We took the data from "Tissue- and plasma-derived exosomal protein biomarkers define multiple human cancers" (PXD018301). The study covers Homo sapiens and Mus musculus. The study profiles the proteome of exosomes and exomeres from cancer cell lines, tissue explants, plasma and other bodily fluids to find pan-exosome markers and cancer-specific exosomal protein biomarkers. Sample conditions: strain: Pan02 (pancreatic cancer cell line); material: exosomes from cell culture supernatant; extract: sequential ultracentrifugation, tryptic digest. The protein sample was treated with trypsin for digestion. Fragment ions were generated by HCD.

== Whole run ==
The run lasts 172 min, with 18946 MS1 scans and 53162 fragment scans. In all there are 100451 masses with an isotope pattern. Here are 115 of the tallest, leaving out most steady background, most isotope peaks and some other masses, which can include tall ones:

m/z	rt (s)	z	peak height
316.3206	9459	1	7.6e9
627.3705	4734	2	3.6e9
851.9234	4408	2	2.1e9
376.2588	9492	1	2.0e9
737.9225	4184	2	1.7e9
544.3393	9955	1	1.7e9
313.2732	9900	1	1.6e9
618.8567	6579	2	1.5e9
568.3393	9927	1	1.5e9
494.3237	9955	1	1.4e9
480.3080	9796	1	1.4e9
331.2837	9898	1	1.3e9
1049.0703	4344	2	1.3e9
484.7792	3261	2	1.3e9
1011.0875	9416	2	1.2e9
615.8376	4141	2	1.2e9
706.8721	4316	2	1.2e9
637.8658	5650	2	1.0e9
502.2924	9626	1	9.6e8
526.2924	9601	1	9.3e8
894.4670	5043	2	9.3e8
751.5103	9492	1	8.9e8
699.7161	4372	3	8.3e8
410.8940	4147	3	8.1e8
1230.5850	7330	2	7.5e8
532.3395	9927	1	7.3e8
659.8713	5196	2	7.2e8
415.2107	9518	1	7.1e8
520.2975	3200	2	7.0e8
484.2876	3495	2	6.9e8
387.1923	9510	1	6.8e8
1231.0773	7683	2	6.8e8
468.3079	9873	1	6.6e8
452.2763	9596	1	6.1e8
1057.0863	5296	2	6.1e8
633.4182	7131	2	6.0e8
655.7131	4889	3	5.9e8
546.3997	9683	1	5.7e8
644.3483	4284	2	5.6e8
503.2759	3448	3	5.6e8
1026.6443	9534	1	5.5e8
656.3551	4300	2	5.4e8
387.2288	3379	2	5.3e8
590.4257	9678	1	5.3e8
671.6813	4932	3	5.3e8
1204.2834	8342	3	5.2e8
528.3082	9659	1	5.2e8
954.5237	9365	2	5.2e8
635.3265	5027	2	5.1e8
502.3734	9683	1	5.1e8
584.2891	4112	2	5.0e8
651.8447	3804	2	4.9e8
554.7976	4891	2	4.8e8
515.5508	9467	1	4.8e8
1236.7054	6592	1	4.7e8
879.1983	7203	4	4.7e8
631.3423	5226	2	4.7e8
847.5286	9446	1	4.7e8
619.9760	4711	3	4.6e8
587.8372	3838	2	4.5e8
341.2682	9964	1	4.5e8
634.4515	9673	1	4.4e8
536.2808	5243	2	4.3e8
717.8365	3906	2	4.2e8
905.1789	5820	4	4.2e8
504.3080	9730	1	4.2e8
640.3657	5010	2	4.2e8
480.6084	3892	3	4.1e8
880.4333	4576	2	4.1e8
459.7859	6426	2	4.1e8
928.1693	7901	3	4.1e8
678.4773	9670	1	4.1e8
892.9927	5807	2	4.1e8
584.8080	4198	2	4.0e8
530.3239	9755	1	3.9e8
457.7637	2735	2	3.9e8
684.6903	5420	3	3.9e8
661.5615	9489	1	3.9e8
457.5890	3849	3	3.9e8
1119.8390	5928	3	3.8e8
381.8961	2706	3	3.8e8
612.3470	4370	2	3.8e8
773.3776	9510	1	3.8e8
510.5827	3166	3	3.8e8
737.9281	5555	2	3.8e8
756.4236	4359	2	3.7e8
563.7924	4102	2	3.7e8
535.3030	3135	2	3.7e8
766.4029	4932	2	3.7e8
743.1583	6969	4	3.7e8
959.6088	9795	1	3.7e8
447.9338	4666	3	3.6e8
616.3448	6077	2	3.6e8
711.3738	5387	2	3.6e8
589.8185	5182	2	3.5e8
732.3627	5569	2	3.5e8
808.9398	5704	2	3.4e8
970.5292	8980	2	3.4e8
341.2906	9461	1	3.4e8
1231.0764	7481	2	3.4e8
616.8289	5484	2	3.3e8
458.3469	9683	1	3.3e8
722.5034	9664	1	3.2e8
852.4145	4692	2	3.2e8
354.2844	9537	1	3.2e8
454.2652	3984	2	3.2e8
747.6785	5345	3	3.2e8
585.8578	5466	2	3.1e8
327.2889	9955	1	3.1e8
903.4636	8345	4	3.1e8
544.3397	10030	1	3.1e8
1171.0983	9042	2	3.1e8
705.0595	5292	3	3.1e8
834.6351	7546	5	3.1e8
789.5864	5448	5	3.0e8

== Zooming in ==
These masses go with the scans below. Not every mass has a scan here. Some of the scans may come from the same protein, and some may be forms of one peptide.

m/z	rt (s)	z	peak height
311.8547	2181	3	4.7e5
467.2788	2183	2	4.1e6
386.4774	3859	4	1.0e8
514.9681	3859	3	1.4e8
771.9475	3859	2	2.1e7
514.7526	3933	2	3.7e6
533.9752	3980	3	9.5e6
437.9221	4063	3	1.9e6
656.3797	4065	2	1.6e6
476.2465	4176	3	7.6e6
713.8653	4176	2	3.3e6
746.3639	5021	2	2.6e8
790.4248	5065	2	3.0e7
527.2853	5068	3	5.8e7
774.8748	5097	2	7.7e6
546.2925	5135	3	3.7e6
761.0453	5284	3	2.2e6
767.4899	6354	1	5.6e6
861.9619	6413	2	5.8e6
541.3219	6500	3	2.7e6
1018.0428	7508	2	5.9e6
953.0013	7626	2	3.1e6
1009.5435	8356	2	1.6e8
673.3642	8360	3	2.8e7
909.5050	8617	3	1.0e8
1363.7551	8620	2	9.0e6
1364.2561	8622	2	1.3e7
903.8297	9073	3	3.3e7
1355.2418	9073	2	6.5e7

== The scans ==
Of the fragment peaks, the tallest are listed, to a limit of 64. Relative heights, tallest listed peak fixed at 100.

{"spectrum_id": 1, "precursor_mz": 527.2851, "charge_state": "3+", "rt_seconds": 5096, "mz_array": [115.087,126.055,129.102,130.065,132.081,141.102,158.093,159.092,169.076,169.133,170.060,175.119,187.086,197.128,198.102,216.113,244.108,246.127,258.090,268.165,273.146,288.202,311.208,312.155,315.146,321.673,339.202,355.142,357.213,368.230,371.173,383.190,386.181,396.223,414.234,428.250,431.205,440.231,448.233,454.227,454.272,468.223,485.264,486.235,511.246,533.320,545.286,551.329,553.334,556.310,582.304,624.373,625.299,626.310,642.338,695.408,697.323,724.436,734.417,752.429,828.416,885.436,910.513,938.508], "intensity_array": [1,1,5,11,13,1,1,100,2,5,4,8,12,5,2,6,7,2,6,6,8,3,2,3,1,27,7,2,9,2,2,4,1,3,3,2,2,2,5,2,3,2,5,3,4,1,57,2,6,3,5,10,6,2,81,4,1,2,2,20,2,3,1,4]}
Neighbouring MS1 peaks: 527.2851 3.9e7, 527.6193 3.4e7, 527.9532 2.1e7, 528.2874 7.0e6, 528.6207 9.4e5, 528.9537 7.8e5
Sequence: KLDPVAAGWPPC[+57.0215]LR, 0.99
Protein: Gag-Pol polyprotein (A0A240FAT1)
Peak assignments: y1 +R (175.119) | y2 +L (288.202) | y3 +C[+57.0215] (448.233) | y4 +P (545.286) | y4++ (273.146) | y5 +P (642.338) | y5++ (321.673) | y6 +W (828.416) | y7 +G (885.436) | b3 +KLD (357.213) | b5 +PV (553.334) | b6 +A (624.373) | b7 +A (695.408) | b8 +G (752.429) | b9 +W (938.508) | y1-NH3 (158.093) | y3-NH3 (431.205) | b3-H2O (339.202) | b5-H2O++ (268.165) | b8-H2O (734.417) | a8 (724.436) | a9 (910.513) | int. PV-CO (169.133) | int. PV (197.128) | int. GW-CO (216.113) | int. GW (244.108) | int. PC[+57.0215] (258.090) | int. DPV (312.155) | int. AGW (315.146) | int. PPC[+57.0215] (355.142) | int. PC[+57.0215]L (371.173) | int. DPVA (383.190) | int. AAGW (386.181) | int. PVAAG (396.223) | int. PPC[+57.0215]L (468.223) | int. PVAAGW (582.304) | imm(W) (159.092)

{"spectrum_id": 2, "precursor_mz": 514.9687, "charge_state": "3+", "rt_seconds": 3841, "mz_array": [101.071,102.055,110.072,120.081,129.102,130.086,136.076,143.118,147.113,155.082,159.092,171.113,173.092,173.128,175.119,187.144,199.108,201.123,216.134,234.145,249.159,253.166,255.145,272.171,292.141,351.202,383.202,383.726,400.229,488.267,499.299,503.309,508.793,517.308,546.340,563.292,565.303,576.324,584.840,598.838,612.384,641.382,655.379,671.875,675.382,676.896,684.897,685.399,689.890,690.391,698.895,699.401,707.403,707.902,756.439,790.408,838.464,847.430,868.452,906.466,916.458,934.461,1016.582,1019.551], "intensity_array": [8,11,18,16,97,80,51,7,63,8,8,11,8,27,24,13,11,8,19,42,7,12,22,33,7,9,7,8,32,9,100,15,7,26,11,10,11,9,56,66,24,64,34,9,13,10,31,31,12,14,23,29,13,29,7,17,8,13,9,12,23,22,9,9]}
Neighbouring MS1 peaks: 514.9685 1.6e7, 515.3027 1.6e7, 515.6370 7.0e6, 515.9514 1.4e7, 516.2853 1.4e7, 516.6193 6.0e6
Sequence: LGPWRRPVAYLSK, 0.99
Protein: Gag-Pol polyprotein (A0A240FAT1)
Peak assignments: y1 +K (147.113) | y2 +S (234.145) | b2 +LG (171.113) | b6++ (383.726) | b9++ +PVA (517.308) | b10++ +Y (598.838) | b11++ +L (655.379) | b12++ +S (698.895) | y1-H2O (129.102) | y1-NH3 (130.086) | y2-H2O (216.134) | b9-NH3 (1016.582) | b9-NH3++ (508.793) | b12-H2O++ (689.890) | a2 (143.118) | imm(Y) (136.076) | imm(W) (159.092) | b12-H2O++ iso1 (690.391) | b12++ iso1 (699.401)

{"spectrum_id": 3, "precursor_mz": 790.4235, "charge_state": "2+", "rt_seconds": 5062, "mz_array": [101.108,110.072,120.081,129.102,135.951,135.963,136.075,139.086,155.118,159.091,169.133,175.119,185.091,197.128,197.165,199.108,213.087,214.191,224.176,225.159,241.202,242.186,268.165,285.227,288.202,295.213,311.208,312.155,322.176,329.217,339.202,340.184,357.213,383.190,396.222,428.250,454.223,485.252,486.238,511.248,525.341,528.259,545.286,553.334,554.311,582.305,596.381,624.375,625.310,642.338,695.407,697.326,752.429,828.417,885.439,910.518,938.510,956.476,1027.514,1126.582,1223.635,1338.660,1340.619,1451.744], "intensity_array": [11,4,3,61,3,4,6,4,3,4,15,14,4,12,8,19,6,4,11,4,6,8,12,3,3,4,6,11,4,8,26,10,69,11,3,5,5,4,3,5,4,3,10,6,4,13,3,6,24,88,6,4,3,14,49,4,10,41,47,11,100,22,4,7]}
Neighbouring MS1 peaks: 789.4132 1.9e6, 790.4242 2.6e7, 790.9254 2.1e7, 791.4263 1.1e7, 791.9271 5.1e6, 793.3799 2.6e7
The same neutral mass as scan 1, at another charge. The peaks in common include scan 1's b8, b9, y1, y2, y4, y5, y6 and y7.
Sequence: KLDPVAAGWPPC[+57.0215]LR, 0.99
Protein: Gag-Pol polyprotein (A0A240FAT1)
Peak assignments: y1 +R (175.119) | y2 +L (288.202) | y4 +PC[+57.0215] (545.286) | y5 +P (642.338) | y6 +W (828.417) | y7 +G (885.439) | y8 +A (956.476) | y9 +A (1027.514) | y10 +V (1126.582) | y11 +P (1223.635) | y12 +D (1338.660) | y13 +L (1451.744) | b2 +KL (242.186) | b3 +D (357.213) | b5 +PV (553.334) | b6 +A (624.375) | b7 +A (695.407) | b8 +G (752.429) | b9 +W (938.510) | y4-NH3 (528.259) | y5-NH3 (625.310) | b2-H2O (224.176) | b2-NH3 (225.159) | b3-H2O (339.202) | b3-NH3 (340.184) | a1 (101.108) | a2 (214.191) | a3 (329.217) | a5 (525.341) | a9 (910.518) | int. PV-CO (169.133) | int. DP-CO (185.091) | int. PV (197.128) | int. DP (213.087) | int. PVA (268.165) | int. DPV (312.155) | int. DPVA (383.190) | int. PVAAG (396.222) | int. PVAAGW (582.305) | imm(W) (159.091)

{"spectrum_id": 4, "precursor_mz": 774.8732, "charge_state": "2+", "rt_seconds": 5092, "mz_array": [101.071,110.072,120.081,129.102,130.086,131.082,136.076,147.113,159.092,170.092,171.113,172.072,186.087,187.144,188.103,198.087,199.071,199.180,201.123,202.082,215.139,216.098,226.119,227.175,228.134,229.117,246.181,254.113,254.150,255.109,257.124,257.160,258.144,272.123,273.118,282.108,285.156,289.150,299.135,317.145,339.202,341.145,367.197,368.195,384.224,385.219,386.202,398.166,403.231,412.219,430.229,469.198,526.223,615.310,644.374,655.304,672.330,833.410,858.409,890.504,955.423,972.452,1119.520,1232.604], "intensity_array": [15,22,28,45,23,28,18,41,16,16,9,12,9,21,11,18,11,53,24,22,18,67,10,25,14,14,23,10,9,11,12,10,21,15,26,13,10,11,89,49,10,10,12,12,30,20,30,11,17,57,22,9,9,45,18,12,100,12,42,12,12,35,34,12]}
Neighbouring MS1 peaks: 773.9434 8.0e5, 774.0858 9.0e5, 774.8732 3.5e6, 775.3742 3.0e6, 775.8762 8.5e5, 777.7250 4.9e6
Sequence: [+57.0215]-TGTLFNWGPDQQK, 0.75
Protein: Gag-Pol polyprotein (A0A240FAT1), if the peptide is right
Peak assignments: y1 +K (147.113) | y3 +QQ (403.231) | y5 +PD (615.310) | y6 +G (672.330) | y7 +W (858.409) | y8 +N (972.452) | y9 +F (1119.520) | y10 +L (1232.604) | b2 +[+57.0215]-TG (216.098) | b3 +T (317.145) | b4 +L (430.229) | y1-H2O (129.102) | y1-NH3 (130.086) | y2-H2O (257.160) | y2-NH3 (258.144) | y3-H2O (385.219) | y3-NH3 (386.202) | y6-NH3 (655.304) | y8-NH3 (955.423) | b2-H2O (198.087) | b3-H2O (299.135) | b4-H2O (412.219) | a1 (131.082) | a2 (188.103) | a3 (289.150) | int. TL-CO (187.144) | int. TL (215.139) | int. QQ (257.124) | int. PDQ (341.145) | int. GPDQ (398.166) | imm(Q) (101.071) | imm(F) (120.081) | imm(W) (159.092)

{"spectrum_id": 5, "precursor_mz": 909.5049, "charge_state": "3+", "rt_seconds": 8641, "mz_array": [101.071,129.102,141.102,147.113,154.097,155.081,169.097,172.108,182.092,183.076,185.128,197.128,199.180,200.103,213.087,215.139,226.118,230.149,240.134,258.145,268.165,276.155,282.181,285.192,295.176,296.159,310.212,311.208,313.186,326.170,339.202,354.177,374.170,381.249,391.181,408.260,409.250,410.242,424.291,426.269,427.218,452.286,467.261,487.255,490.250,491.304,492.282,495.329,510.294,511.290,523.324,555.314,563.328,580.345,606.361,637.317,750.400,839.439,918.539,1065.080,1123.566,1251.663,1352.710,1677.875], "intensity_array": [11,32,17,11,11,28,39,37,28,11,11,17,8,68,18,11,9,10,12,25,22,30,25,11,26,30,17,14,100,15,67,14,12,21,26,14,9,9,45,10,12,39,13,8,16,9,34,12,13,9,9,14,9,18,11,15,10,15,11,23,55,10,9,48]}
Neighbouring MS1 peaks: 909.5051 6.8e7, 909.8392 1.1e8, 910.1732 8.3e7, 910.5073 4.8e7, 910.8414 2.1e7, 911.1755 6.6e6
Sequence: QALLTAPALGLPDLTKPFELFVDEK, 0.99
Protein: Gag-Pol polyprotein (A0A240FAT1)
Peak assignments: y1 +K (147.113) | y2 +E (276.155) | y3 +D (391.181) | y4 +V (490.250) | y5 +F (637.317) | y6 +L (750.400) | y9 +PFE (1123.566) | y10 +K (1251.663) | y11 +T (1352.710) | y14 +PDL (1677.875) | y14++ (839.439) | y19++ (1065.080) | b2 +QA (200.103) | b3 +L (313.186) | b4 +L (426.269) | y1-H2O (129.102) | y2-H2O (258.145) | b2-H2O (182.092) | b2-NH3 (183.076) | b3-H2O (295.176) | b3-NH3 (296.159) | b4-H2O (408.260) | b5-NH3 (510.294) | b6-H2O (580.345) | b10-H2O (918.539) | a1 (101.071) | a2 (172.108) | a3 (285.192) | int. AP-CO (141.102) | int. AP (169.097) | int. AL (185.128) | int. LT-H2O (197.128) | int. PD (213.087) | int. LT (215.139) | int. TK (230.149) | int. APA (240.134) | int. GLP (268.165) | int. PAL (282.181) | int. LPD (326.170) | int. PALG (339.202) | int. PFE (374.170) | int. LGLP (381.249) | int. PDLT (427.218) | int. PALGL (452.286) | int. PFEL (487.255) | int. PDLTK (555.314)

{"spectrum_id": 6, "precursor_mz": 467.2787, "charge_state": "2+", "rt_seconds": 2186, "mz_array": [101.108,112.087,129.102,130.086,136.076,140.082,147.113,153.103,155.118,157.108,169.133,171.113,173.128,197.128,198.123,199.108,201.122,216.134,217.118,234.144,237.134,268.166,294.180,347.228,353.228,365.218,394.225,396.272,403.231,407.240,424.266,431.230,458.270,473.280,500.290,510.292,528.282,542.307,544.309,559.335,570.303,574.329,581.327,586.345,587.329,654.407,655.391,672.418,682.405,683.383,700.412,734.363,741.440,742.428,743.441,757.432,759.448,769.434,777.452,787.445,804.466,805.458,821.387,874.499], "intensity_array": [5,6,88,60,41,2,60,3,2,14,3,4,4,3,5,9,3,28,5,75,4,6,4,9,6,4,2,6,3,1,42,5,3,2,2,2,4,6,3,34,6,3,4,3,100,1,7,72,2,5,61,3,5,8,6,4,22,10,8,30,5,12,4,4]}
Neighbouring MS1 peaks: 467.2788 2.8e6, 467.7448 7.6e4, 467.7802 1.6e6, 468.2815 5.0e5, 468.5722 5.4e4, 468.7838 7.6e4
Against scan 2, this peptide measures about 609.34 Da lighter. Recurring here: that scan's y1 and y2. Shifted by that mass, divided by the ion's charge: that scan's b12++ to 394.225 (b7++ here).
Sequence: RPVAYLSK, 0.99
Protein: Gag-Pol polyprotein (A0A240FAT1)
Peak assignments: y1 +K (147.113) | y2 +S (234.144) | y3 +L (347.228) | y4 +Y (510.292) | y5 +A (581.327) | y7 +PV (777.452) | b3 +RPV (353.228) | b4 +A (424.266) | b5 +Y (587.329) | b6 +L (700.412) | b7 +S (787.445) | b7++ (394.225) | y1-H2O (129.102) | y1-NH3 (130.086) | y2-H2O (216.134) | y2-NH3 (217.118) | b2-NH3 (237.134) | b4-NH3 (407.240) | b5-NH3 (570.303) | b6-H2O (682.405) | b6-NH3 (683.383) | b7-H2O (769.434) | a4 (396.272) | a5 (559.335) | a6 (672.418) | a7 (759.448) | precursor-H2O++ (458.270) | int. PV-CO (169.133) | int. VA (171.113) | int. LS-CO (173.128) | int. PV (197.128) | int. LS (201.122) | int. PVA (268.166) | int. PVAY (431.230) | int. PVAYL (544.309) | imm(K) (101.108) | imm(R-NH3) (112.087) | imm(Y) (136.076)

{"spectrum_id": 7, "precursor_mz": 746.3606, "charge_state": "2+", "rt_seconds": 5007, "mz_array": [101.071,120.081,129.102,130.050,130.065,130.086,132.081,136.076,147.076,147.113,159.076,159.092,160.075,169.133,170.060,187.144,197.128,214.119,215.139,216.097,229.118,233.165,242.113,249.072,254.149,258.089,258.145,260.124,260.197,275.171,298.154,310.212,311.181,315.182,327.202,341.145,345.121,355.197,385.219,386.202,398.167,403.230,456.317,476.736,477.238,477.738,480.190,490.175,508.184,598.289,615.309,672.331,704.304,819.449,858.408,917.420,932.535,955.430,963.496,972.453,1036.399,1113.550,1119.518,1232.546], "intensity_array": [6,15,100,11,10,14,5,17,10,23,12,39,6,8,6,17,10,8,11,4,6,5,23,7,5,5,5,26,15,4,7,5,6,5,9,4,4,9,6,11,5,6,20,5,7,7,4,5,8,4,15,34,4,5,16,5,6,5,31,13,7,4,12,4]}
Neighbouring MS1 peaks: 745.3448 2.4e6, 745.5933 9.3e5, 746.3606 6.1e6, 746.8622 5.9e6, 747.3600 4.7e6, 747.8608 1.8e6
Sequence: TGTLFNWGPDQQK, 0.90
Protein: Gag-Pol polyprotein (A0A240FAT1)
Peak assignments: y1 +K (147.113) | y2 +Q (275.171) | y3 +Q (403.230) | y5 +PD (615.309) | y6 +G (672.331) | y7 +W (858.408) | y8 +N (972.453) | y9 +F (1119.518) | b2 +TG (159.076) | b3 +T (260.124) | y1-H2O (129.102) | y1-NH3 (130.086) | y2-NH3 (258.145) | y3-H2O (385.219) | y3-NH3 (386.202) | y5-NH3 (598.289) | y8-NH3 (955.430) | b3-H2O (242.113) | b4-H2O (355.197) | int. PDQ (341.145) | int. GPDQ (398.167) | imm(Q) (101.071) | imm(F) (120.081) | imm(W) (159.092)

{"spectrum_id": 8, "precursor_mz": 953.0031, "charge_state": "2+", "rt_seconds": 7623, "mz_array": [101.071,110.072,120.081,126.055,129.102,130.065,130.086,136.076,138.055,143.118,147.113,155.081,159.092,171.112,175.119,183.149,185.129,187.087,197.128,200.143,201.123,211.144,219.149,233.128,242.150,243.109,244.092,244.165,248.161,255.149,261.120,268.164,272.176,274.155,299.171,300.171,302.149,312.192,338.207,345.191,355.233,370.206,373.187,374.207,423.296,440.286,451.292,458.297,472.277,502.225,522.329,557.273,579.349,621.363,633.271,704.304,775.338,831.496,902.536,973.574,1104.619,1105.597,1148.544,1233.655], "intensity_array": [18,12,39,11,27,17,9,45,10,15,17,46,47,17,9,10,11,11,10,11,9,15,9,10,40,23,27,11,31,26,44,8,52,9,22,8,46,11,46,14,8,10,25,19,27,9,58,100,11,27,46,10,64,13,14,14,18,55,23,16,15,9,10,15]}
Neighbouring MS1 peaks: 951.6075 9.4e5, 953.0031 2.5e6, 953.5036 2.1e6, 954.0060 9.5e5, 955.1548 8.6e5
Sequence: WIPGFAEMAAPLYPLTK, 0.99
Protein: Gag-Pol polyprotein (A0A240FAT1)
Peak assignments: y1 +K (147.113) | y2 +T (248.161) | y4 +PL (458.297) | y5 +Y (621.363) | y7 +PL (831.496) | y8 +A (902.536) | y9 +A (973.574) | y10 +M (1104.619) | y11 +E (1233.655) | b2 +WI (300.171) | y1-H2O (129.102) | y1-NH3 (130.086) | y4-H2O (440.286) | a2 (272.176) | int. IPG (268.164) | int. PGF (302.149) | int. PLT (312.192) | int. PGFA (373.187) | int. PLY (374.207) | int. PGFAEM (633.271) | imm(F) (120.081) | imm(Y) (136.076) | imm(W) (159.092)

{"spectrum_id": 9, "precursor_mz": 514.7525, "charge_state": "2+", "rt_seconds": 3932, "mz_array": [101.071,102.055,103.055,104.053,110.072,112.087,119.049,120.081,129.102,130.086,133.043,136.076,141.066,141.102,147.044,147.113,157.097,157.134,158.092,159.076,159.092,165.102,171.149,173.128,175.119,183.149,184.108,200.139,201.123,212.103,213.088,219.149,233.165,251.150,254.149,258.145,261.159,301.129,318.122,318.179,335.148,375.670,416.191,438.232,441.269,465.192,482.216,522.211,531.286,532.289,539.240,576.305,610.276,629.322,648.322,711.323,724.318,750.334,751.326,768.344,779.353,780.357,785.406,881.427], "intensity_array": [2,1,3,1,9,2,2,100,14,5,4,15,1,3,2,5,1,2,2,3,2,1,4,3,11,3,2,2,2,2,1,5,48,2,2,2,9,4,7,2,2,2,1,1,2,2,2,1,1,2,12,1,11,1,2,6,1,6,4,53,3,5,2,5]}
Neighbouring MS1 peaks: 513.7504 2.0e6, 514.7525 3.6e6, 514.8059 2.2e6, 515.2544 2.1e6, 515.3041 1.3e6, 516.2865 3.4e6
Sequence: FLGTAGFC[+57.0215]R, 0.99
Protein: Gag-Pol polyprotein (A0A240FAT1)
Peak assignments: y1 +R (175.119) | y2 +C[+57.0215] (335.148) | y3 +F (482.216) | y4 +G (539.240) | y5 +A (610.276) | y6 +T (711.323) | y7 +G (768.344) | y8 +L (881.427) | b2 +FL (261.159) | b3 +G (318.179) | y1-NH3 (158.092) | y2-NH3 (318.122) | y3-NH3 (465.192) | y4-NH3 (522.211) | y7-H2O (750.334) | y7-H2O++ (375.670) | a2 (233.165) | int. GT-H2O (141.066) | int. GT (159.076) | imm(R-NH3) (112.087) | imm(F) (120.081) | imm(C(cam)) (133.043)

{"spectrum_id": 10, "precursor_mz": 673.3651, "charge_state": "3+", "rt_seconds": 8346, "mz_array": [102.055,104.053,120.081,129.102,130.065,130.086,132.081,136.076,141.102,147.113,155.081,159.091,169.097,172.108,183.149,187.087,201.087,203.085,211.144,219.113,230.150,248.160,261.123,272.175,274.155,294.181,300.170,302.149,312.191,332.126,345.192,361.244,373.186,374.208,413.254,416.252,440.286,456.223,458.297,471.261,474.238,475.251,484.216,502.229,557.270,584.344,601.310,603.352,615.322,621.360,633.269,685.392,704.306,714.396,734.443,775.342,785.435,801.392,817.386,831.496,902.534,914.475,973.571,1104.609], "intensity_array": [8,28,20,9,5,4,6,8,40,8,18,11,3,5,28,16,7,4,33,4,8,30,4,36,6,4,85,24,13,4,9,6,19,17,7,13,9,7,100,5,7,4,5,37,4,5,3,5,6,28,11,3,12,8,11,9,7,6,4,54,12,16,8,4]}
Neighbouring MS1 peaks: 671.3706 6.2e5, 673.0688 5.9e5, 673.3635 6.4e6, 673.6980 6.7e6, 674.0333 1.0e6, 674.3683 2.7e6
Compared with scan 8, this peptide measures about 113.08 Da heavier. Recurring here: scan 8's y1, y2, y4, y5, y7, y8, y9 and y10. Moved by the same mass: scan 8's b2 to 413.254 (b3 here).
Sequence: LWIPGFAEMAAPLYPLTK, 0.99
Protein: Gag-Pol polyprotein (A0A240FAT1)
Peak assignments: y1 +K (147.113) | y2 +T (248.160) | y3 +L (361.244) | y4 +P (458.297) | y5 +Y (621.360) | y6 +L (734.443) | y7 +P (831.496) | y7++ (416.252) | y8 +A (902.534) | y9 +A (973.571) | y10 +M (1104.609) | b2 +LW (300.170) | b3 +I (413.254) | b6 +PGF (714.396) | b7 +A (785.435) | b8 +E (914.475) | y1-H2O (129.102) | y1-NH3 (130.086) | y2-H2O (230.150) | y4-H2O (440.286) | y5-H2O (603.352) | a2 (272.175) | int. AP-CO (141.102) | int. PG (155.081) | int. AP (169.097) | int. IP-CO (183.149) | int. AE (201.087) | int. MA (203.085) | int. IP (211.144) | int. FA (219.113) | int. YP (261.123) | int. PLT-H2O (294.181) | int. PGF (302.149) | int. PLT (312.191) | int. AEM (332.126) | int. PGFA (373.186) | int. PLY (374.208) | int. PLYP (471.261) | int. YPLT (475.251) | int. PGFAE (502.229) | int. PLYPL (584.344) | int. PGFAEM (633.269) | int. PLYPLT (685.392) | imm(E) (102.055) | imm(M) (104.053) | imm(F) (120.081) | imm(Y) (136.076) | imm(W) (159.091)

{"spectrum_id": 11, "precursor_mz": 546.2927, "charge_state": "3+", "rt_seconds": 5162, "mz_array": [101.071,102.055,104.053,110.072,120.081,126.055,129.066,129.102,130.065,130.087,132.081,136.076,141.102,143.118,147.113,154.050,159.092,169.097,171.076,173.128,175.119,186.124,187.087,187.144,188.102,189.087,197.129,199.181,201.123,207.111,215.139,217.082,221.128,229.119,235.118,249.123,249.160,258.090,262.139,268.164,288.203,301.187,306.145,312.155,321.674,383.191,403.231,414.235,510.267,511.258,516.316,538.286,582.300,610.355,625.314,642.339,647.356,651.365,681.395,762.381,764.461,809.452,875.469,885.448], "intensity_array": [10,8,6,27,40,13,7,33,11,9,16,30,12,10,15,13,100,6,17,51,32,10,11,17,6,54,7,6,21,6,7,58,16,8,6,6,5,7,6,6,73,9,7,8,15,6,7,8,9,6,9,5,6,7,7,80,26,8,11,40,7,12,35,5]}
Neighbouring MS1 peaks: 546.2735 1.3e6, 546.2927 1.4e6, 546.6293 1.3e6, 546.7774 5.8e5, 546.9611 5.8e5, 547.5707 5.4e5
Sequence: [+57.0215]-KLDPVAAGWPPC[+57.0215]LR, 0.45; alternatively K[+57.0215]LDPVAAGWPPC[+57.0215]LR, 0.25; alternatively KLD[+57.0215]PVAAGWPPC[+57.0215]LR, 0.05
The doubt is over which residue is modified.
Protein: Gag-Pol polyprotein (A0A240FAT1), if the peptide is right
Peak assignments for the leading candidate: y1 +R (175.119) | y2 +L (288.203) | y5 +PPC[+57.0215] (642.339) | y5++ (321.674) | y7 +GW (885.448) | b1 +[+57.0215]-K (186.124) | b3 +LD (414.235) | b5 +PV (610.355) | b6 +A (681.395) | b8 +AG (809.452) | y5-NH3 (625.314) | b2-H2O++ (141.102) | b10-NH3++ (538.286) | int. PVA (268.164) | int. DPV (312.155) | int. DPVA (383.191) | int. PVAAGW (582.300) | imm(W) (159.092)

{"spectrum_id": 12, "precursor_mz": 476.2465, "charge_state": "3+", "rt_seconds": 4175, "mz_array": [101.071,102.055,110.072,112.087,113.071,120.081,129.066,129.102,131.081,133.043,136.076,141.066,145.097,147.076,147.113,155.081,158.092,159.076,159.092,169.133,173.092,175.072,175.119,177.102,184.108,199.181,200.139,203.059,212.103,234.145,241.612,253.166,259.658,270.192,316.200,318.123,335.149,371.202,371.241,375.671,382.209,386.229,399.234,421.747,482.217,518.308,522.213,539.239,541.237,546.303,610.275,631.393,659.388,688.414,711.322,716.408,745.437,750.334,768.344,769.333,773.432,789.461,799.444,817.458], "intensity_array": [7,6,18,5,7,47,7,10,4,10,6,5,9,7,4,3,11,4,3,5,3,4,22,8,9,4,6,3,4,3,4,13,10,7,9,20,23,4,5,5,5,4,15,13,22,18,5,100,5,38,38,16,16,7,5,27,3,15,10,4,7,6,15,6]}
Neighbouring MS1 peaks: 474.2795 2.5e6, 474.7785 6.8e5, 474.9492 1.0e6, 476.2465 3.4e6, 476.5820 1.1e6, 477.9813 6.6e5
Against scan 9, this peptide measures about 398.23 Da heavier. Shared peaks include scan 9's y1, y2, y3, y4, y5, y6 and y7. Moved by the same mass: scan 9's b2 to 659.388 (b5 here), b3 to 716.408 (b6 here).
Sequence: LREFLGTAGFC[+57.0215]R, 0.99
Protein: Gag-Pol polyprotein (A0A240FAT1)
Peak assignments: y1 +R (175.119) | y2 +C[+57.0215] (335.149) | y3 +F (482.217) | y3++ (241.612) | y4 +G (539.239) | y5 +A (610.275) | y6 +T (711.322) | y7 +G (768.344) | b2 +LR (270.192) | b3 +E (399.234) | b4 +F (546.303) | b5 +L (659.388) | b6 +G (716.408) | b7 +T (817.458) | y1-NH3 (158.092) | y2-NH3 (318.123) | y4-NH3 (522.213) | y7-H2O (750.334) | y7-H2O++ (375.671) | b2-NH3 (253.166) | b3-NH3 (382.209) | b7-H2O (799.444) | a3 (371.241) | a4 (518.308) | a5 (631.393) | a6 (688.414) | a7 (789.461) | int. AG-CO (101.071) | int. AG (129.066) | int. GT-CO (131.081) | int. GT-H2O (141.066) | int. TA-CO (145.097) | int. TA-H2O (155.081) | int. GT (159.076) | int. TA (173.092) | imm(E) (102.055) | imm(R-NH3) (112.087) | imm(F) (120.081) | imm(C(cam)) (133.043)

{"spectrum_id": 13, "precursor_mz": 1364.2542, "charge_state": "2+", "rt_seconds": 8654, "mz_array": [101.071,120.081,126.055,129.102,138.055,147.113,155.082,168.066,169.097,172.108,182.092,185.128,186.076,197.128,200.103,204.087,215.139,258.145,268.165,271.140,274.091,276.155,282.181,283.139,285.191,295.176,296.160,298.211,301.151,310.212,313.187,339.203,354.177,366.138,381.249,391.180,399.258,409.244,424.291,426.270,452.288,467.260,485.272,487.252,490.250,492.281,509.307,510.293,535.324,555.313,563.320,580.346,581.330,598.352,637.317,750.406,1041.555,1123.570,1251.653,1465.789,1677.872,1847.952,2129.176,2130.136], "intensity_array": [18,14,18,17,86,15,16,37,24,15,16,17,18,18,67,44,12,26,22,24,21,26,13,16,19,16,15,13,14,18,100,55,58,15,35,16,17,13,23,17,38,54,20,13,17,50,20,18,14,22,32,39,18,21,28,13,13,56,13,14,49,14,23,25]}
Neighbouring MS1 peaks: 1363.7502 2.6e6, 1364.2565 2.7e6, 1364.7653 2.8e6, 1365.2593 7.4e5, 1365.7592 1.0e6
Sequence: QALLTAPALGLPDLTKPFELFVDEK picked at isotope +1, 0.99
Protein: Gag-Pol polyprotein (A0A240FAT1)
Peak assignments: y1 +K (147.113) | y2 +E (276.155) | y3 +D (391.180) | y4 +V (490.250) | y5 +F (637.317) | y6 +L (750.406) | y9 +PFE (1123.570) | y10 +K (1251.653) | y12 +LT (1465.789) | y14 +PD (1677.872) | b2 +QA (200.103) | b3 +L (313.187) | b4 +L (426.270) | b6 +TA (598.352) | y1-H2O (129.102) | y2-H2O (258.145) | b2-H2O (182.092) | b3-H2O (295.176) | b3-NH3 (296.160) | b4-NH3 (409.244) | b5-H2O (509.307) | b5-NH3 (510.293) | b6-H2O (580.346) | b6-NH3 (581.330) | a1 (101.071) | a2 (172.108) | a3 (285.191) | int. AP (169.097) | int. AL (185.128) | int. LT-H2O (197.128) | int. LT (215.139) | int. GLP (268.165) | int. PAL (282.181) | int. ALL (298.211) | int. PALG (339.203) | int. LGLP (381.249) | int. ALLT (399.258) | int. PALGL (452.288) | int. PFEL (487.252) | int. PDLTK (555.313) | imm(F) (120.081)

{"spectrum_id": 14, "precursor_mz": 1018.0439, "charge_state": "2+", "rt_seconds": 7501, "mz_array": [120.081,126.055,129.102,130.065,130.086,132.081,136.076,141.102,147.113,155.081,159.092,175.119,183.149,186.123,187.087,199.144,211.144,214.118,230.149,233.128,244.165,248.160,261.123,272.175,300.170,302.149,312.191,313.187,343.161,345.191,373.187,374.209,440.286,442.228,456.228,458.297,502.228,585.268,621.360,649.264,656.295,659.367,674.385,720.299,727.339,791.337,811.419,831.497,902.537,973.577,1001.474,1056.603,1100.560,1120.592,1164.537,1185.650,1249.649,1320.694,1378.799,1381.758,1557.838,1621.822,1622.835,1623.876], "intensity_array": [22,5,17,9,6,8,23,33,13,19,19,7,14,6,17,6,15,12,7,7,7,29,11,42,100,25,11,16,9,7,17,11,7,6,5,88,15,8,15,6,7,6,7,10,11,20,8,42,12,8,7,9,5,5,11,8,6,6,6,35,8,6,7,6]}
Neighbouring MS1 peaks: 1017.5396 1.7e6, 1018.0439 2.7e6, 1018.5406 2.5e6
Sequence: LWIPGFAEM[+15.9949]AAPLYPLTK picked at isotope +1, 0.99
Protein: Gag-Pol polyprotein (A0A240FAT1)
Peak assignments: y1 +K (147.113) | y2 +T (248.160) | y4 +PL (458.297) | y5 +Y (621.360) | y7 +PL (831.497) | y8 +A (902.537) | y9 +A (973.577) | y11 +EM[+15.9949] (1249.649) | y12 +A (1320.694) | y15 +PGF (1621.822) | y15++ (811.419) | b2 +LW (300.170) | y1-H2O (129.102) | y1-NH3 (130.086) | y2-H2O (230.149) | y4-H2O (440.286) | y10-CH4SO (1056.603) | y11-CH4SO (1185.650) | y15-CH4SO (1557.838) | a2 (272.175) | int. PG (155.081) | int. IP-CO (183.149) | int. IP (211.144) | int. YP-CO (233.128) | int. YP (261.123) | int. PGF (302.149) | int. PLT (312.191) | int. PGFA (373.187) | int. PLY (374.209) | int. PGFAE (502.228) | int. PGFAEM[+15.9949] (649.264) | imm(F) (120.081) | imm(Y) (136.076) | imm(W) (159.092) | y15 iso1 (1622.835)

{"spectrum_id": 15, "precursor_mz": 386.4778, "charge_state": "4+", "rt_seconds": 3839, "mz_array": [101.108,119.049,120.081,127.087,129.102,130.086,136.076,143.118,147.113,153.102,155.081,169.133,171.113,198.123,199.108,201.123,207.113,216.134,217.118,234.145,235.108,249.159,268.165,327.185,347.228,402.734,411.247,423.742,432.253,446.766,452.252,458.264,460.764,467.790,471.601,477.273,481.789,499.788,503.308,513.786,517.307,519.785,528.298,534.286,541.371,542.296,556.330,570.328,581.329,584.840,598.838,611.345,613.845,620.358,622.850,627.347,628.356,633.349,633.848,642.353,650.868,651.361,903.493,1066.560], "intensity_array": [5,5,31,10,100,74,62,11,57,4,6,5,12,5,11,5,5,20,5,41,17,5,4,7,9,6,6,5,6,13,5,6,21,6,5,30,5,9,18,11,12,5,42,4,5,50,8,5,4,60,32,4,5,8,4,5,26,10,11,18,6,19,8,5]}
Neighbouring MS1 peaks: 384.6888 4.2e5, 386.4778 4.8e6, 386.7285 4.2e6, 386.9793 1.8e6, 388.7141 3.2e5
The same neutral mass as scan 2, in a different charge state and at about the same time. Shared peaks include scan 2's b2, b9++, b10++, y1 and y2.
Sequence: LGPWRRPVAYLSK, 0.99
Protein: Gag-Pol polyprotein (A0A240FAT1)
Peak assignments: y1 +K (147.113) | y2 +S (234.145) | y3 +L (347.228) | y5 +AY (581.329) | y11+++ (458.264) | y12+++ +G (477.273) | b2 +LG (171.113) | b3 +P (268.165) | b7++ (432.253) | b8++ +V (481.789) | b9++ +A (517.307) | b10++ +Y (598.838) | y1-H2O (129.102) | y1-NH3 (130.086) | y2-H2O (216.134) | y2-NH3 (217.118) | b2-H2O (153.102) | b7-NH3++ (423.742) | a2 (143.118) | imm(K) (101.108) | imm(Y) (136.076)

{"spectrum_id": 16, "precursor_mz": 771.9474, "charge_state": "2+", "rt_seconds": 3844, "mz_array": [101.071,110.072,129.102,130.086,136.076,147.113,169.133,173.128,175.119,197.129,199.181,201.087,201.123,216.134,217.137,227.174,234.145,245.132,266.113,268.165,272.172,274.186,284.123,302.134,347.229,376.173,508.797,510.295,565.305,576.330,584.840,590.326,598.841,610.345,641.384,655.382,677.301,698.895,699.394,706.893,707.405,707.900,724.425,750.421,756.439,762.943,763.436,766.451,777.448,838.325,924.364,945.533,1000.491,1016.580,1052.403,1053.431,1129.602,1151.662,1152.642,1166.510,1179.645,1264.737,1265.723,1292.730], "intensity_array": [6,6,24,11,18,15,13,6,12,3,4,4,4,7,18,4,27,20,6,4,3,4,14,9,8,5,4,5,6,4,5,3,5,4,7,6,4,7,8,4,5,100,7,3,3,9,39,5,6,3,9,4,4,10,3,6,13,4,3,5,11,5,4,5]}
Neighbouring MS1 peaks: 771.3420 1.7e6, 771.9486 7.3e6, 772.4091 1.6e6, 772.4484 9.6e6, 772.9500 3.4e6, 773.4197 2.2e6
Same neutral mass as scan 15, in a different charge state and at about the same time. The peaks in common include that scan's b3, b10++, y1, y2 and y3.
Sequence: LGPWRRPVAYLSK, 0.99
Protein: Gag-Pol polyprotein (A0A240FAT1)
Peak assignments: y1 +K (147.113) | y2 +S (234.145) | y3 +L (347.229) | y4 +Y (510.295) | y7 +PVA (777.448) | b3 +LGP (268.165) | b5 +WR (610.345) | b6 +R (766.451) | b10++ (598.841) | b11++ +L (655.382) | b12++ +S (698.895) | y1-H2O (129.102) | y1-NH3 (130.086) | y2-H2O (216.134) | y12-NH3++ (706.893) | b8-NH3 (945.533) | b9-NH3 (1016.580) | b9-NH3++ (508.797) | b10-NH3 (1179.645) | b10-NH3++ (590.326) | b11-NH3 (1292.730) | precursor-H2O++ (762.943) | precursor-NH3++ (763.436) | imm(Y) (136.076) | b12++ iso1 (699.394)

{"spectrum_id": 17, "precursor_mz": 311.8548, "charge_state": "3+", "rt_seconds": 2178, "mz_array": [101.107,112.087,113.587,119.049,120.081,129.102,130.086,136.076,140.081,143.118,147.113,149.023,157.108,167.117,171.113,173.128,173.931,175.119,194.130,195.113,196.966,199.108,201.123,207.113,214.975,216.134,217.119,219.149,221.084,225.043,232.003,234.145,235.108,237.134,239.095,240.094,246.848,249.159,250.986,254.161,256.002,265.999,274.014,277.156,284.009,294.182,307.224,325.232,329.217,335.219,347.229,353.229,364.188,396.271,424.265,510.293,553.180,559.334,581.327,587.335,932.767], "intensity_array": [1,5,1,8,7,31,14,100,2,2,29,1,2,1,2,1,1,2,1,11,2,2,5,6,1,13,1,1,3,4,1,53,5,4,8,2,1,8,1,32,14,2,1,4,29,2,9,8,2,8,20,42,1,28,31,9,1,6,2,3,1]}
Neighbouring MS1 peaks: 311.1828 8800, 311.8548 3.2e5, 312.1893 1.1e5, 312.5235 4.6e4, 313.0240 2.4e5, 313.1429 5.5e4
The same neutral mass as scan 6, at another charge and at about the same time. Shared peaks include that scan's b3, b4, b5, y1, y2, y3, y4 and y5.
Sequence: RPVAYLSK, 0.99
Protein: Gag-Pol polyprotein (A0A240FAT1)
Peak assignments: y1 +K (147.113) | y2 +S (234.145) | y3 +L (347.229) | y4 +Y (510.293) | y5 +A (581.327) | b2 +RP (254.161) | b3 +V (353.229) | b4 +A (424.265) | b5 +Y (587.335) | y1-H2O (129.102) | y1-NH3 (130.086) | y2-H2O (216.134) | y2-NH3 (217.119) | y3-H2O (329.217) | b2-NH3 (237.134) | b3-H2O (335.219) | a3 (325.232) | a4 (396.271) | a5 (559.334) | int. VA-CO (143.118) | int. VA (171.113) | int. LS-CO (173.128) | int. LS (201.123) | int. AY-CO (207.113) | int. AY (235.108) | int. YL-CO (249.159) | int. YL (277.156) | int. YLS (364.188) | imm(K) (101.107) | imm(R-NH3) (112.087) | imm(Y) (136.076)

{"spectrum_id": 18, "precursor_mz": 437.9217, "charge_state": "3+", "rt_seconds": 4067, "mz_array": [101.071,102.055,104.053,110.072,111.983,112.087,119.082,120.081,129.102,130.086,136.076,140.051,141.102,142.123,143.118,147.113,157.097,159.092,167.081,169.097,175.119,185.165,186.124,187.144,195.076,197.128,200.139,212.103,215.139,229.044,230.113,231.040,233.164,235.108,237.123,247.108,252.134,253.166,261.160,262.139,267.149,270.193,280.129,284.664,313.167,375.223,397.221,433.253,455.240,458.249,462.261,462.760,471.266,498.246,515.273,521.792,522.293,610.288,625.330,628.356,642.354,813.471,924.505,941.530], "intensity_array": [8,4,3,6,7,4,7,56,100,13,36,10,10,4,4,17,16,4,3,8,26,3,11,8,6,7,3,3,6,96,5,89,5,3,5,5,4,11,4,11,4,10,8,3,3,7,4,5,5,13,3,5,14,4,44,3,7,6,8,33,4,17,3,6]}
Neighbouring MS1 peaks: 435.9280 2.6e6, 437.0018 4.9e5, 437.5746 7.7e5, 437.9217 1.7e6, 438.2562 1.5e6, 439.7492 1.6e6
Sequence: GVLTQK[+57.0215]LGPWR, 0.90
Protein: Gag-Pol polyprotein (A0A240FAT1)
Peak assignments: y1 +R (175.119) | y3 +PW (458.249) | y4 +G (515.273) | y5 +L (628.356) | y6 +K[+57.0215] (813.471) | y7 +Q (941.530) | y7++ (471.266) | y8++ +T (521.792) | b2 +GV (157.097) | y4-NH3 (498.246) | y7-NH3 (924.505) | y7-NH3++ (462.760) | a2 (129.102) | imm(Q) (101.071) | imm(R-NH3) (112.087) | imm(W) (159.092)

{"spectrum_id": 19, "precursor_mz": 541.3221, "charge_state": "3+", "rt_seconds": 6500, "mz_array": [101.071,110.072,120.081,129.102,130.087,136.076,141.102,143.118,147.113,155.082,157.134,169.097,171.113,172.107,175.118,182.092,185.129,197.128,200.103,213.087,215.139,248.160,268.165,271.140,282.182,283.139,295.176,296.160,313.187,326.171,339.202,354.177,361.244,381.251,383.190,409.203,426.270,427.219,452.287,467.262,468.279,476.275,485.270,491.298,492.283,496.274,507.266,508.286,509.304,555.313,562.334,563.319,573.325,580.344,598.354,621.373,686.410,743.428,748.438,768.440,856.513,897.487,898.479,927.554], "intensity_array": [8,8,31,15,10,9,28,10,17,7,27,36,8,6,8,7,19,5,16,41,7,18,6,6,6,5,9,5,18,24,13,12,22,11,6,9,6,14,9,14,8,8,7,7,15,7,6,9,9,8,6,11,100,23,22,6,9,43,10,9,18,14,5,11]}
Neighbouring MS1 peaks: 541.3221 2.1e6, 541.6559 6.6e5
Against scan 5, this peptide measures about 1104.55 Da lighter. The peaks in common include scan 5's b2, b3, b4 and y1. Shifted by that mass: that scan's y11 to 248.160 (y2 here), y14 to 573.325 (y5 here).
Sequence: QALLTAPALGLPDLTK, 0.99
Protein: Gag-Pol polyprotein (A0A240FAT1)
Peak assignments: y1 +K (147.113) | y2 +T (248.160) | y3 +L (361.244) | y4 +D (476.275) | y5 +P (573.325) | y6 +L (686.410) | y7 +G (743.428) | y8 +L (856.513) | y9 +A (927.554) | b2 +QA (200.103) | b3 +L (313.187) | b4 +L (426.270) | b6 +TA (598.354) | y1-H2O (129.102) | y1-NH3 (130.087) | y5-H2O (555.313) | b2-H2O (182.092) | b3-H2O (295.176) | b3-NH3 (296.160) | b5-H2O (509.304) | b6-H2O (580.344) | b8-H2O (748.438) | a1 (101.071) | a2 (172.107) | int. AP-CO (141.102) | int. LG-CO (143.118) | int. AL-CO (157.134) | int. AP (169.097) | int. LG (171.113) | int. AL (185.129) | int. LT-H2O (197.128) | int. PD (213.087) | int. LT (215.139) | int. GLP (268.165) | int. PAL (282.182) | int. LPD (326.171) | int. PALG (339.202) | int. LGLP (381.251) | int. GLPD (383.190) | int. PDLT (427.219) | int. PALGL (452.287)

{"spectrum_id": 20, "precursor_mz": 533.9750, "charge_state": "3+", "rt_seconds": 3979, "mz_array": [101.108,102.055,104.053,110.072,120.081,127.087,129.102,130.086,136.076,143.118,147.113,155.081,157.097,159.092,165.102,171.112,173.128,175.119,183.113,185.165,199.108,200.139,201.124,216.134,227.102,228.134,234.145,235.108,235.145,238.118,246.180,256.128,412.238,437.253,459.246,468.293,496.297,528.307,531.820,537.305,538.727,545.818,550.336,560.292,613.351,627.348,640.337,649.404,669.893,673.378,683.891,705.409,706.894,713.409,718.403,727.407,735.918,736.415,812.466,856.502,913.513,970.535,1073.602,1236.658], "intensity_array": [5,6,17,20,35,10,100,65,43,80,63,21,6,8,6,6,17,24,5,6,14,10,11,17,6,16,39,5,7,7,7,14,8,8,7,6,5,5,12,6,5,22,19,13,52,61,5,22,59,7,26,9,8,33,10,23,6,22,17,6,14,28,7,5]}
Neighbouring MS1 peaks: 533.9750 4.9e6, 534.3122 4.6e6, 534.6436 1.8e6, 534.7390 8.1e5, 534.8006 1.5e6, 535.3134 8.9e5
Against scan 2, the neutral mass is about 57.02 Da heavier. Recurring here: scan 2's y1 and y2. Shifted by that mass, divided by the ion's charge: that scan's b2 to 228.134, b6++ to 412.238, b9++ to 545.818, b10++ to 627.348, b11++ to 683.891.
Sequence: [+57.0215]-LGPWRRPVAYLSK, 0.85
Protein: Gag-Pol polyprotein (A0A240FAT1)
Peak assignments: y1 +K (147.113) | y2 +S (234.145) | b1 +[+57.0215]-L (171.112) | b2 +G (228.134) | b6++ (412.238) | b9++ +PVA (545.818) | b10++ +Y (627.348) | b11++ +L (683.891) | b12++ +S (727.407) | y1-H2O (129.102) | y1-NH3 (130.086) | y2-H2O (216.134) | y12-NH3++ (706.894) | b9-NH3 (1073.602) | b9-NH3++ (537.305) | b10-NH3 (1236.658) | b12-H2O++ (718.403) | a1 (143.118) | a2 (200.139) | int. GP-CO (127.087) | int. GP (155.081) | int. LS-CO (173.128) | int. LS-H2O (183.113) | int. LS (201.124) | int. AY (235.108) | imm(K) (101.108) | imm(Y) (136.076) | imm(W) (159.092)

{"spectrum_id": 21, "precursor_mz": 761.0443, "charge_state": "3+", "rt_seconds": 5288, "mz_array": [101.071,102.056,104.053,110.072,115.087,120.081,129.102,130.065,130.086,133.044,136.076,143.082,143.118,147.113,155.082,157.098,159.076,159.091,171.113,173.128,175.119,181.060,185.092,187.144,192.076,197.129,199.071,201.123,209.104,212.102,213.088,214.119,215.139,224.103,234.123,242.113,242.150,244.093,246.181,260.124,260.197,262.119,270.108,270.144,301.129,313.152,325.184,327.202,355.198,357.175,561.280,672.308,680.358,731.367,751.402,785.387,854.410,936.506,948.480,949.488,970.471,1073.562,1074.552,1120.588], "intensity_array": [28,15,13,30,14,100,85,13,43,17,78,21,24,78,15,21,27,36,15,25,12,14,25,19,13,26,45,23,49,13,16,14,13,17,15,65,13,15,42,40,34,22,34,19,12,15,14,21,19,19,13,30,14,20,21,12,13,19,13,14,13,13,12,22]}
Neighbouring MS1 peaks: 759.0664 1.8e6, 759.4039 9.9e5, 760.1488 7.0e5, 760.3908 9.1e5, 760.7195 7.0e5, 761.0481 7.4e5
Sequence: TGTLFNWGPDQQK[+57.0215]AYQEIK, 0.35
Protein: Gag-Pol polyprotein (A0A240FAT1), if the peptide is right
Peak assignments: y1 +K (147.113) | y2 +I (260.197) | y5 +YQE (680.358) | y6 +A (751.402) | y7 +K[+57.0215] (936.506) | y12++ (731.367) | b2 +TG (159.076) | b3 +T (260.124) | y1-H2O (129.102) | y1-NH3 (130.086) | b3-H2O (242.113) | b4-H2O (355.198) | int. GPD (270.108) | int. LFNW (561.280) | imm(Q) (101.071) | imm(E) (102.056) | imm(F) (120.081) | imm(Y) (136.076) | imm(W) (159.091)

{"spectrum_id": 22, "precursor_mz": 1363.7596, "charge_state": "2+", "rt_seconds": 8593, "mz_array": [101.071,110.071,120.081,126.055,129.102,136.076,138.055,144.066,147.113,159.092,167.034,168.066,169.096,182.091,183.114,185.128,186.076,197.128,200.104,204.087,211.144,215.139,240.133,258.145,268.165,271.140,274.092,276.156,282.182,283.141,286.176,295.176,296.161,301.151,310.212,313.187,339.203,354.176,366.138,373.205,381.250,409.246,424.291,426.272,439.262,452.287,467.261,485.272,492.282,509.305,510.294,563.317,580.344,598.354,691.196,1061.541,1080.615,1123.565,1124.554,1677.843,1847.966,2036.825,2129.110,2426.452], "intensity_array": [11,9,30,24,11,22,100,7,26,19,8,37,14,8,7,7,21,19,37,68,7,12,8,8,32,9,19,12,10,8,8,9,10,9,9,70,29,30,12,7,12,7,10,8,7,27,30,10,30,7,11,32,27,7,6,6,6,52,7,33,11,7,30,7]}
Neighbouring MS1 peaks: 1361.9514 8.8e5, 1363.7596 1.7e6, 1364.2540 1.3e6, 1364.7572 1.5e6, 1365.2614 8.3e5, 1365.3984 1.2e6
The same neutral mass as scan 5, at another charge. The peaks in common include that scan's b2, b3, b4, y1, y2 and y9.
Sequence: QALLTAPALGLPDLTKPFELFVDEK, 0.90
Protein: Gag-Pol polyprotein (A0A240FAT1)
Peak assignments: y1 +K (147.113) | y2 +E (276.156) | y9 (1123.565) | y16 (1847.966) | b2 +QA (200.104) | b3 +L (313.187) | b4 +L (426.272) | b6 +TA (598.354) | y1-H2O (129.102) | y2-H2O (258.145) | b2-H2O (182.091) | b3-H2O (295.176) | b3-NH3 (296.161) | b4-NH3 (409.246) | b5-H2O (509.305) | b5-NH3 (510.294) | b6-H2O (580.344) | a1 (101.071) | int. APA (240.133) | int. GLP (268.165) | int. PAL (282.182) | int. LTA (286.176) | int. PALG (339.203) | int. LGLP (381.250) | int. PALGL (452.287) | imm(F) (120.081)

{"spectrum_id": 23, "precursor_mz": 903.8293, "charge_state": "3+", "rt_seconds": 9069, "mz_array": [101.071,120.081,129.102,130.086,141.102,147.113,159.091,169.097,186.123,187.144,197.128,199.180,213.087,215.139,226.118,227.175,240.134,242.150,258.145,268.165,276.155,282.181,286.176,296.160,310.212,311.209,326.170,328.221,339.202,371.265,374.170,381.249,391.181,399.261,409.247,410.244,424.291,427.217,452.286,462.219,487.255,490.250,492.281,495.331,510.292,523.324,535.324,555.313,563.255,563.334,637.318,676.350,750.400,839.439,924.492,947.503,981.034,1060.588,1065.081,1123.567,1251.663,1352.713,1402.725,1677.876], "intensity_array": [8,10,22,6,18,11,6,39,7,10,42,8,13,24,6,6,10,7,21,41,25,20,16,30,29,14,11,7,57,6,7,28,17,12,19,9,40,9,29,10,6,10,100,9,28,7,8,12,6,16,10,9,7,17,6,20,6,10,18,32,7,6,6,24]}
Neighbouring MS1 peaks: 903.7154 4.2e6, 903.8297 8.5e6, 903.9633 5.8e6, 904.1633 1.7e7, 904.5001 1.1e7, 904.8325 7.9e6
Against scan 5, this peptide measures about 17.03 Da lighter. Shared peaks include that scan's y5, y6, y9, y10, y11, y14, y14++ and y19++. Moved by the same mass: that scan's b3 to 296.160, b4 to 409.247.
Sequence: [-17.0265]-QALLTAPALGLPDLTKPFELFVDEK, 0.99
Protein: Gag-Pol polyprotein (A0A240FAT1)
Peak assignments: y1 +K (147.113) | y2 +E (276.155) | y3 +D (391.181) | y4 +V (490.250) | y5 +F (637.318) | y6 +L (750.400) | y9 +PFE (1123.567) | y10 +K (1251.663) | y11 +T (1352.713) | y14 +PDL (1677.876) | y14++ (839.439) | y16++ +GL (924.492) | y17++ +L (981.034) | y19++ +PA (1065.081) | b3 +[-17.0265]-QAL (296.160) | b4 +L (409.247) | b5 +T (510.292) | y1-H2O (129.102) | y1-NH3 (130.086) | y2-H2O (258.145) | b5-H2O (492.281) | a3 (268.165) | a4 (381.249) | int. AP-CO (141.102) | int. AP (169.097) | int. LT-CO (187.144) | int. LT-H2O (197.128) | int. LL-CO (199.180) | int. PD (213.087) | int. LT (215.139) | int. LL (227.175) | int. APA (240.134) | int. ALG (242.150) | int. PAL (282.181) | int. LTA (286.176) | int. LLT-H2O (310.212) | int. LPD (326.170) | int. LLT (328.221) | int. PALG (339.202) | int. PFE (374.170) | int. ALLT (399.261) | int. PDLT (427.217) | int. PALGL (452.286) | int. PFEL (487.255) | int. PDLTK (555.313) | imm(Q) (101.071) | imm(F) (120.081)

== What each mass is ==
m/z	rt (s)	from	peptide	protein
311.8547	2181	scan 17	RPVAYLSK	Gag-Pol polyprotein (A0A240FAT1)
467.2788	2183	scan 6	RPVAYLSK	Gag-Pol polyprotein (A0A240FAT1)
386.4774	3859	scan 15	LGPWRRPVAYLSK	Gag-Pol polyprotein (A0A240FAT1)
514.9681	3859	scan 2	LGPWRRPVAYLSK	Gag-Pol polyprotein (A0A240FAT1)
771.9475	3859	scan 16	LGPWRRPVAYLSK	Gag-Pol polyprotein (A0A240FAT1)
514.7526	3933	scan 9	FLGTAGFC[+57.0215]R	Gag-Pol polyprotein (A0A240FAT1)
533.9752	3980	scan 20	[+57.0215]-LGPWRRPVAYLSK	Gag-Pol polyprotein (A0A240FAT1)
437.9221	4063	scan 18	GVLTQK[+57.0215]LGPWR	Gag-Pol polyprotein (A0A240FAT1)
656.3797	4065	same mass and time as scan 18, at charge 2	GVLTQK[+57.0215]LGPWR	Gag-Pol polyprotein (A0A240FAT1)
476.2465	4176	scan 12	LREFLGTAGFC[+57.0215]R	Gag-Pol polyprotein (A0A240FAT1)
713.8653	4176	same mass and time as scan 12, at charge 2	LREFLGTAGFC[+57.0215]R	Gag-Pol polyprotein (A0A240FAT1)
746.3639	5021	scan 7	TGTLFNWGPDQQK	Gag-Pol polyprotein (A0A240FAT1)
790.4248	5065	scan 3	KLDPVAAGWPPC[+57.0215]LR	Gag-Pol polyprotein (A0A240FAT1)
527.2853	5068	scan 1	KLDPVAAGWPPC[+57.0215]LR	Gag-Pol polyprotein (A0A240FAT1)
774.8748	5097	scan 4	[+57.0215]-TGTLFNWGPDQQK (uncertain)	Gag-Pol polyprotein (A0A240FAT1), if the peptide is right
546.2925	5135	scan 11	[+57.0215]-KLDPVAAGWPPC[+57.0215]LR (only a guess)	Gag-Pol polyprotein (A0A240FAT1), if the peptide is right
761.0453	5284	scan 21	TGTLFNWGPDQQK[+57.0215]AYQEIK (only a guess)	Gag-Pol polyprotein (A0A240FAT1), if the peptide is right
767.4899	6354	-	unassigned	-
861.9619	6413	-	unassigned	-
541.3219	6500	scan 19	QALLTAPALGLPDLTK	Gag-Pol polyprotein (A0A240FAT1)
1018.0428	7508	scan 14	LWIPGFAEM[+15.9949]AAPLYPLTK picked at isotope +1	Gag-Pol polyprotein (A0A240FAT1)
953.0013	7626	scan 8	WIPGFAEMAAPLYPLTK	Gag-Pol polyprotein (A0A240FAT1)
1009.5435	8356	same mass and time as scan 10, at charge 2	LWIPGFAEMAAPLYPLTK	Gag-Pol polyprotein (A0A240FAT1)
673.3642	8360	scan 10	LWIPGFAEMAAPLYPLTK	Gag-Pol polyprotein (A0A240FAT1)
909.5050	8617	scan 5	QALLTAPALGLPDLTKPFELFVDEK	Gag-Pol polyprotein (A0A240FAT1)
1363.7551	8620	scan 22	QALLTAPALGLPDLTKPFELFVDEK	Gag-Pol polyprotein (A0A240FAT1)
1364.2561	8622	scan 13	QALLTAPALGLPDLTKPFELFVDEK picked at isotope +1	Gag-Pol polyprotein (A0A240FAT1)
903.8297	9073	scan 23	[-17.0265]-QALLTAPALGLPDLTKPFELFVDEK	Gag-Pol polyprotein (A0A240FAT1)
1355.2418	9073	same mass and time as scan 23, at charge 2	[-17.0265]-QALLTAPALGLPDLTKPFELFVDEK	Gag-Pol polyprotein (A0A240FAT1)

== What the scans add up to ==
- Scans 1, 2, 3, 5, 6, 7, 8, 9, 10, 12, 13, 14, 15, 16, 17, 18, 19, 20, 22 and 23: 11 peptides of Gag-Pol polyprotein (A0A240FAT1). These scans cover residues 958-1000, 1007-1031 and 1037-1069 of its 1734 residues. Scans 4, 11 and 21 may belong here too.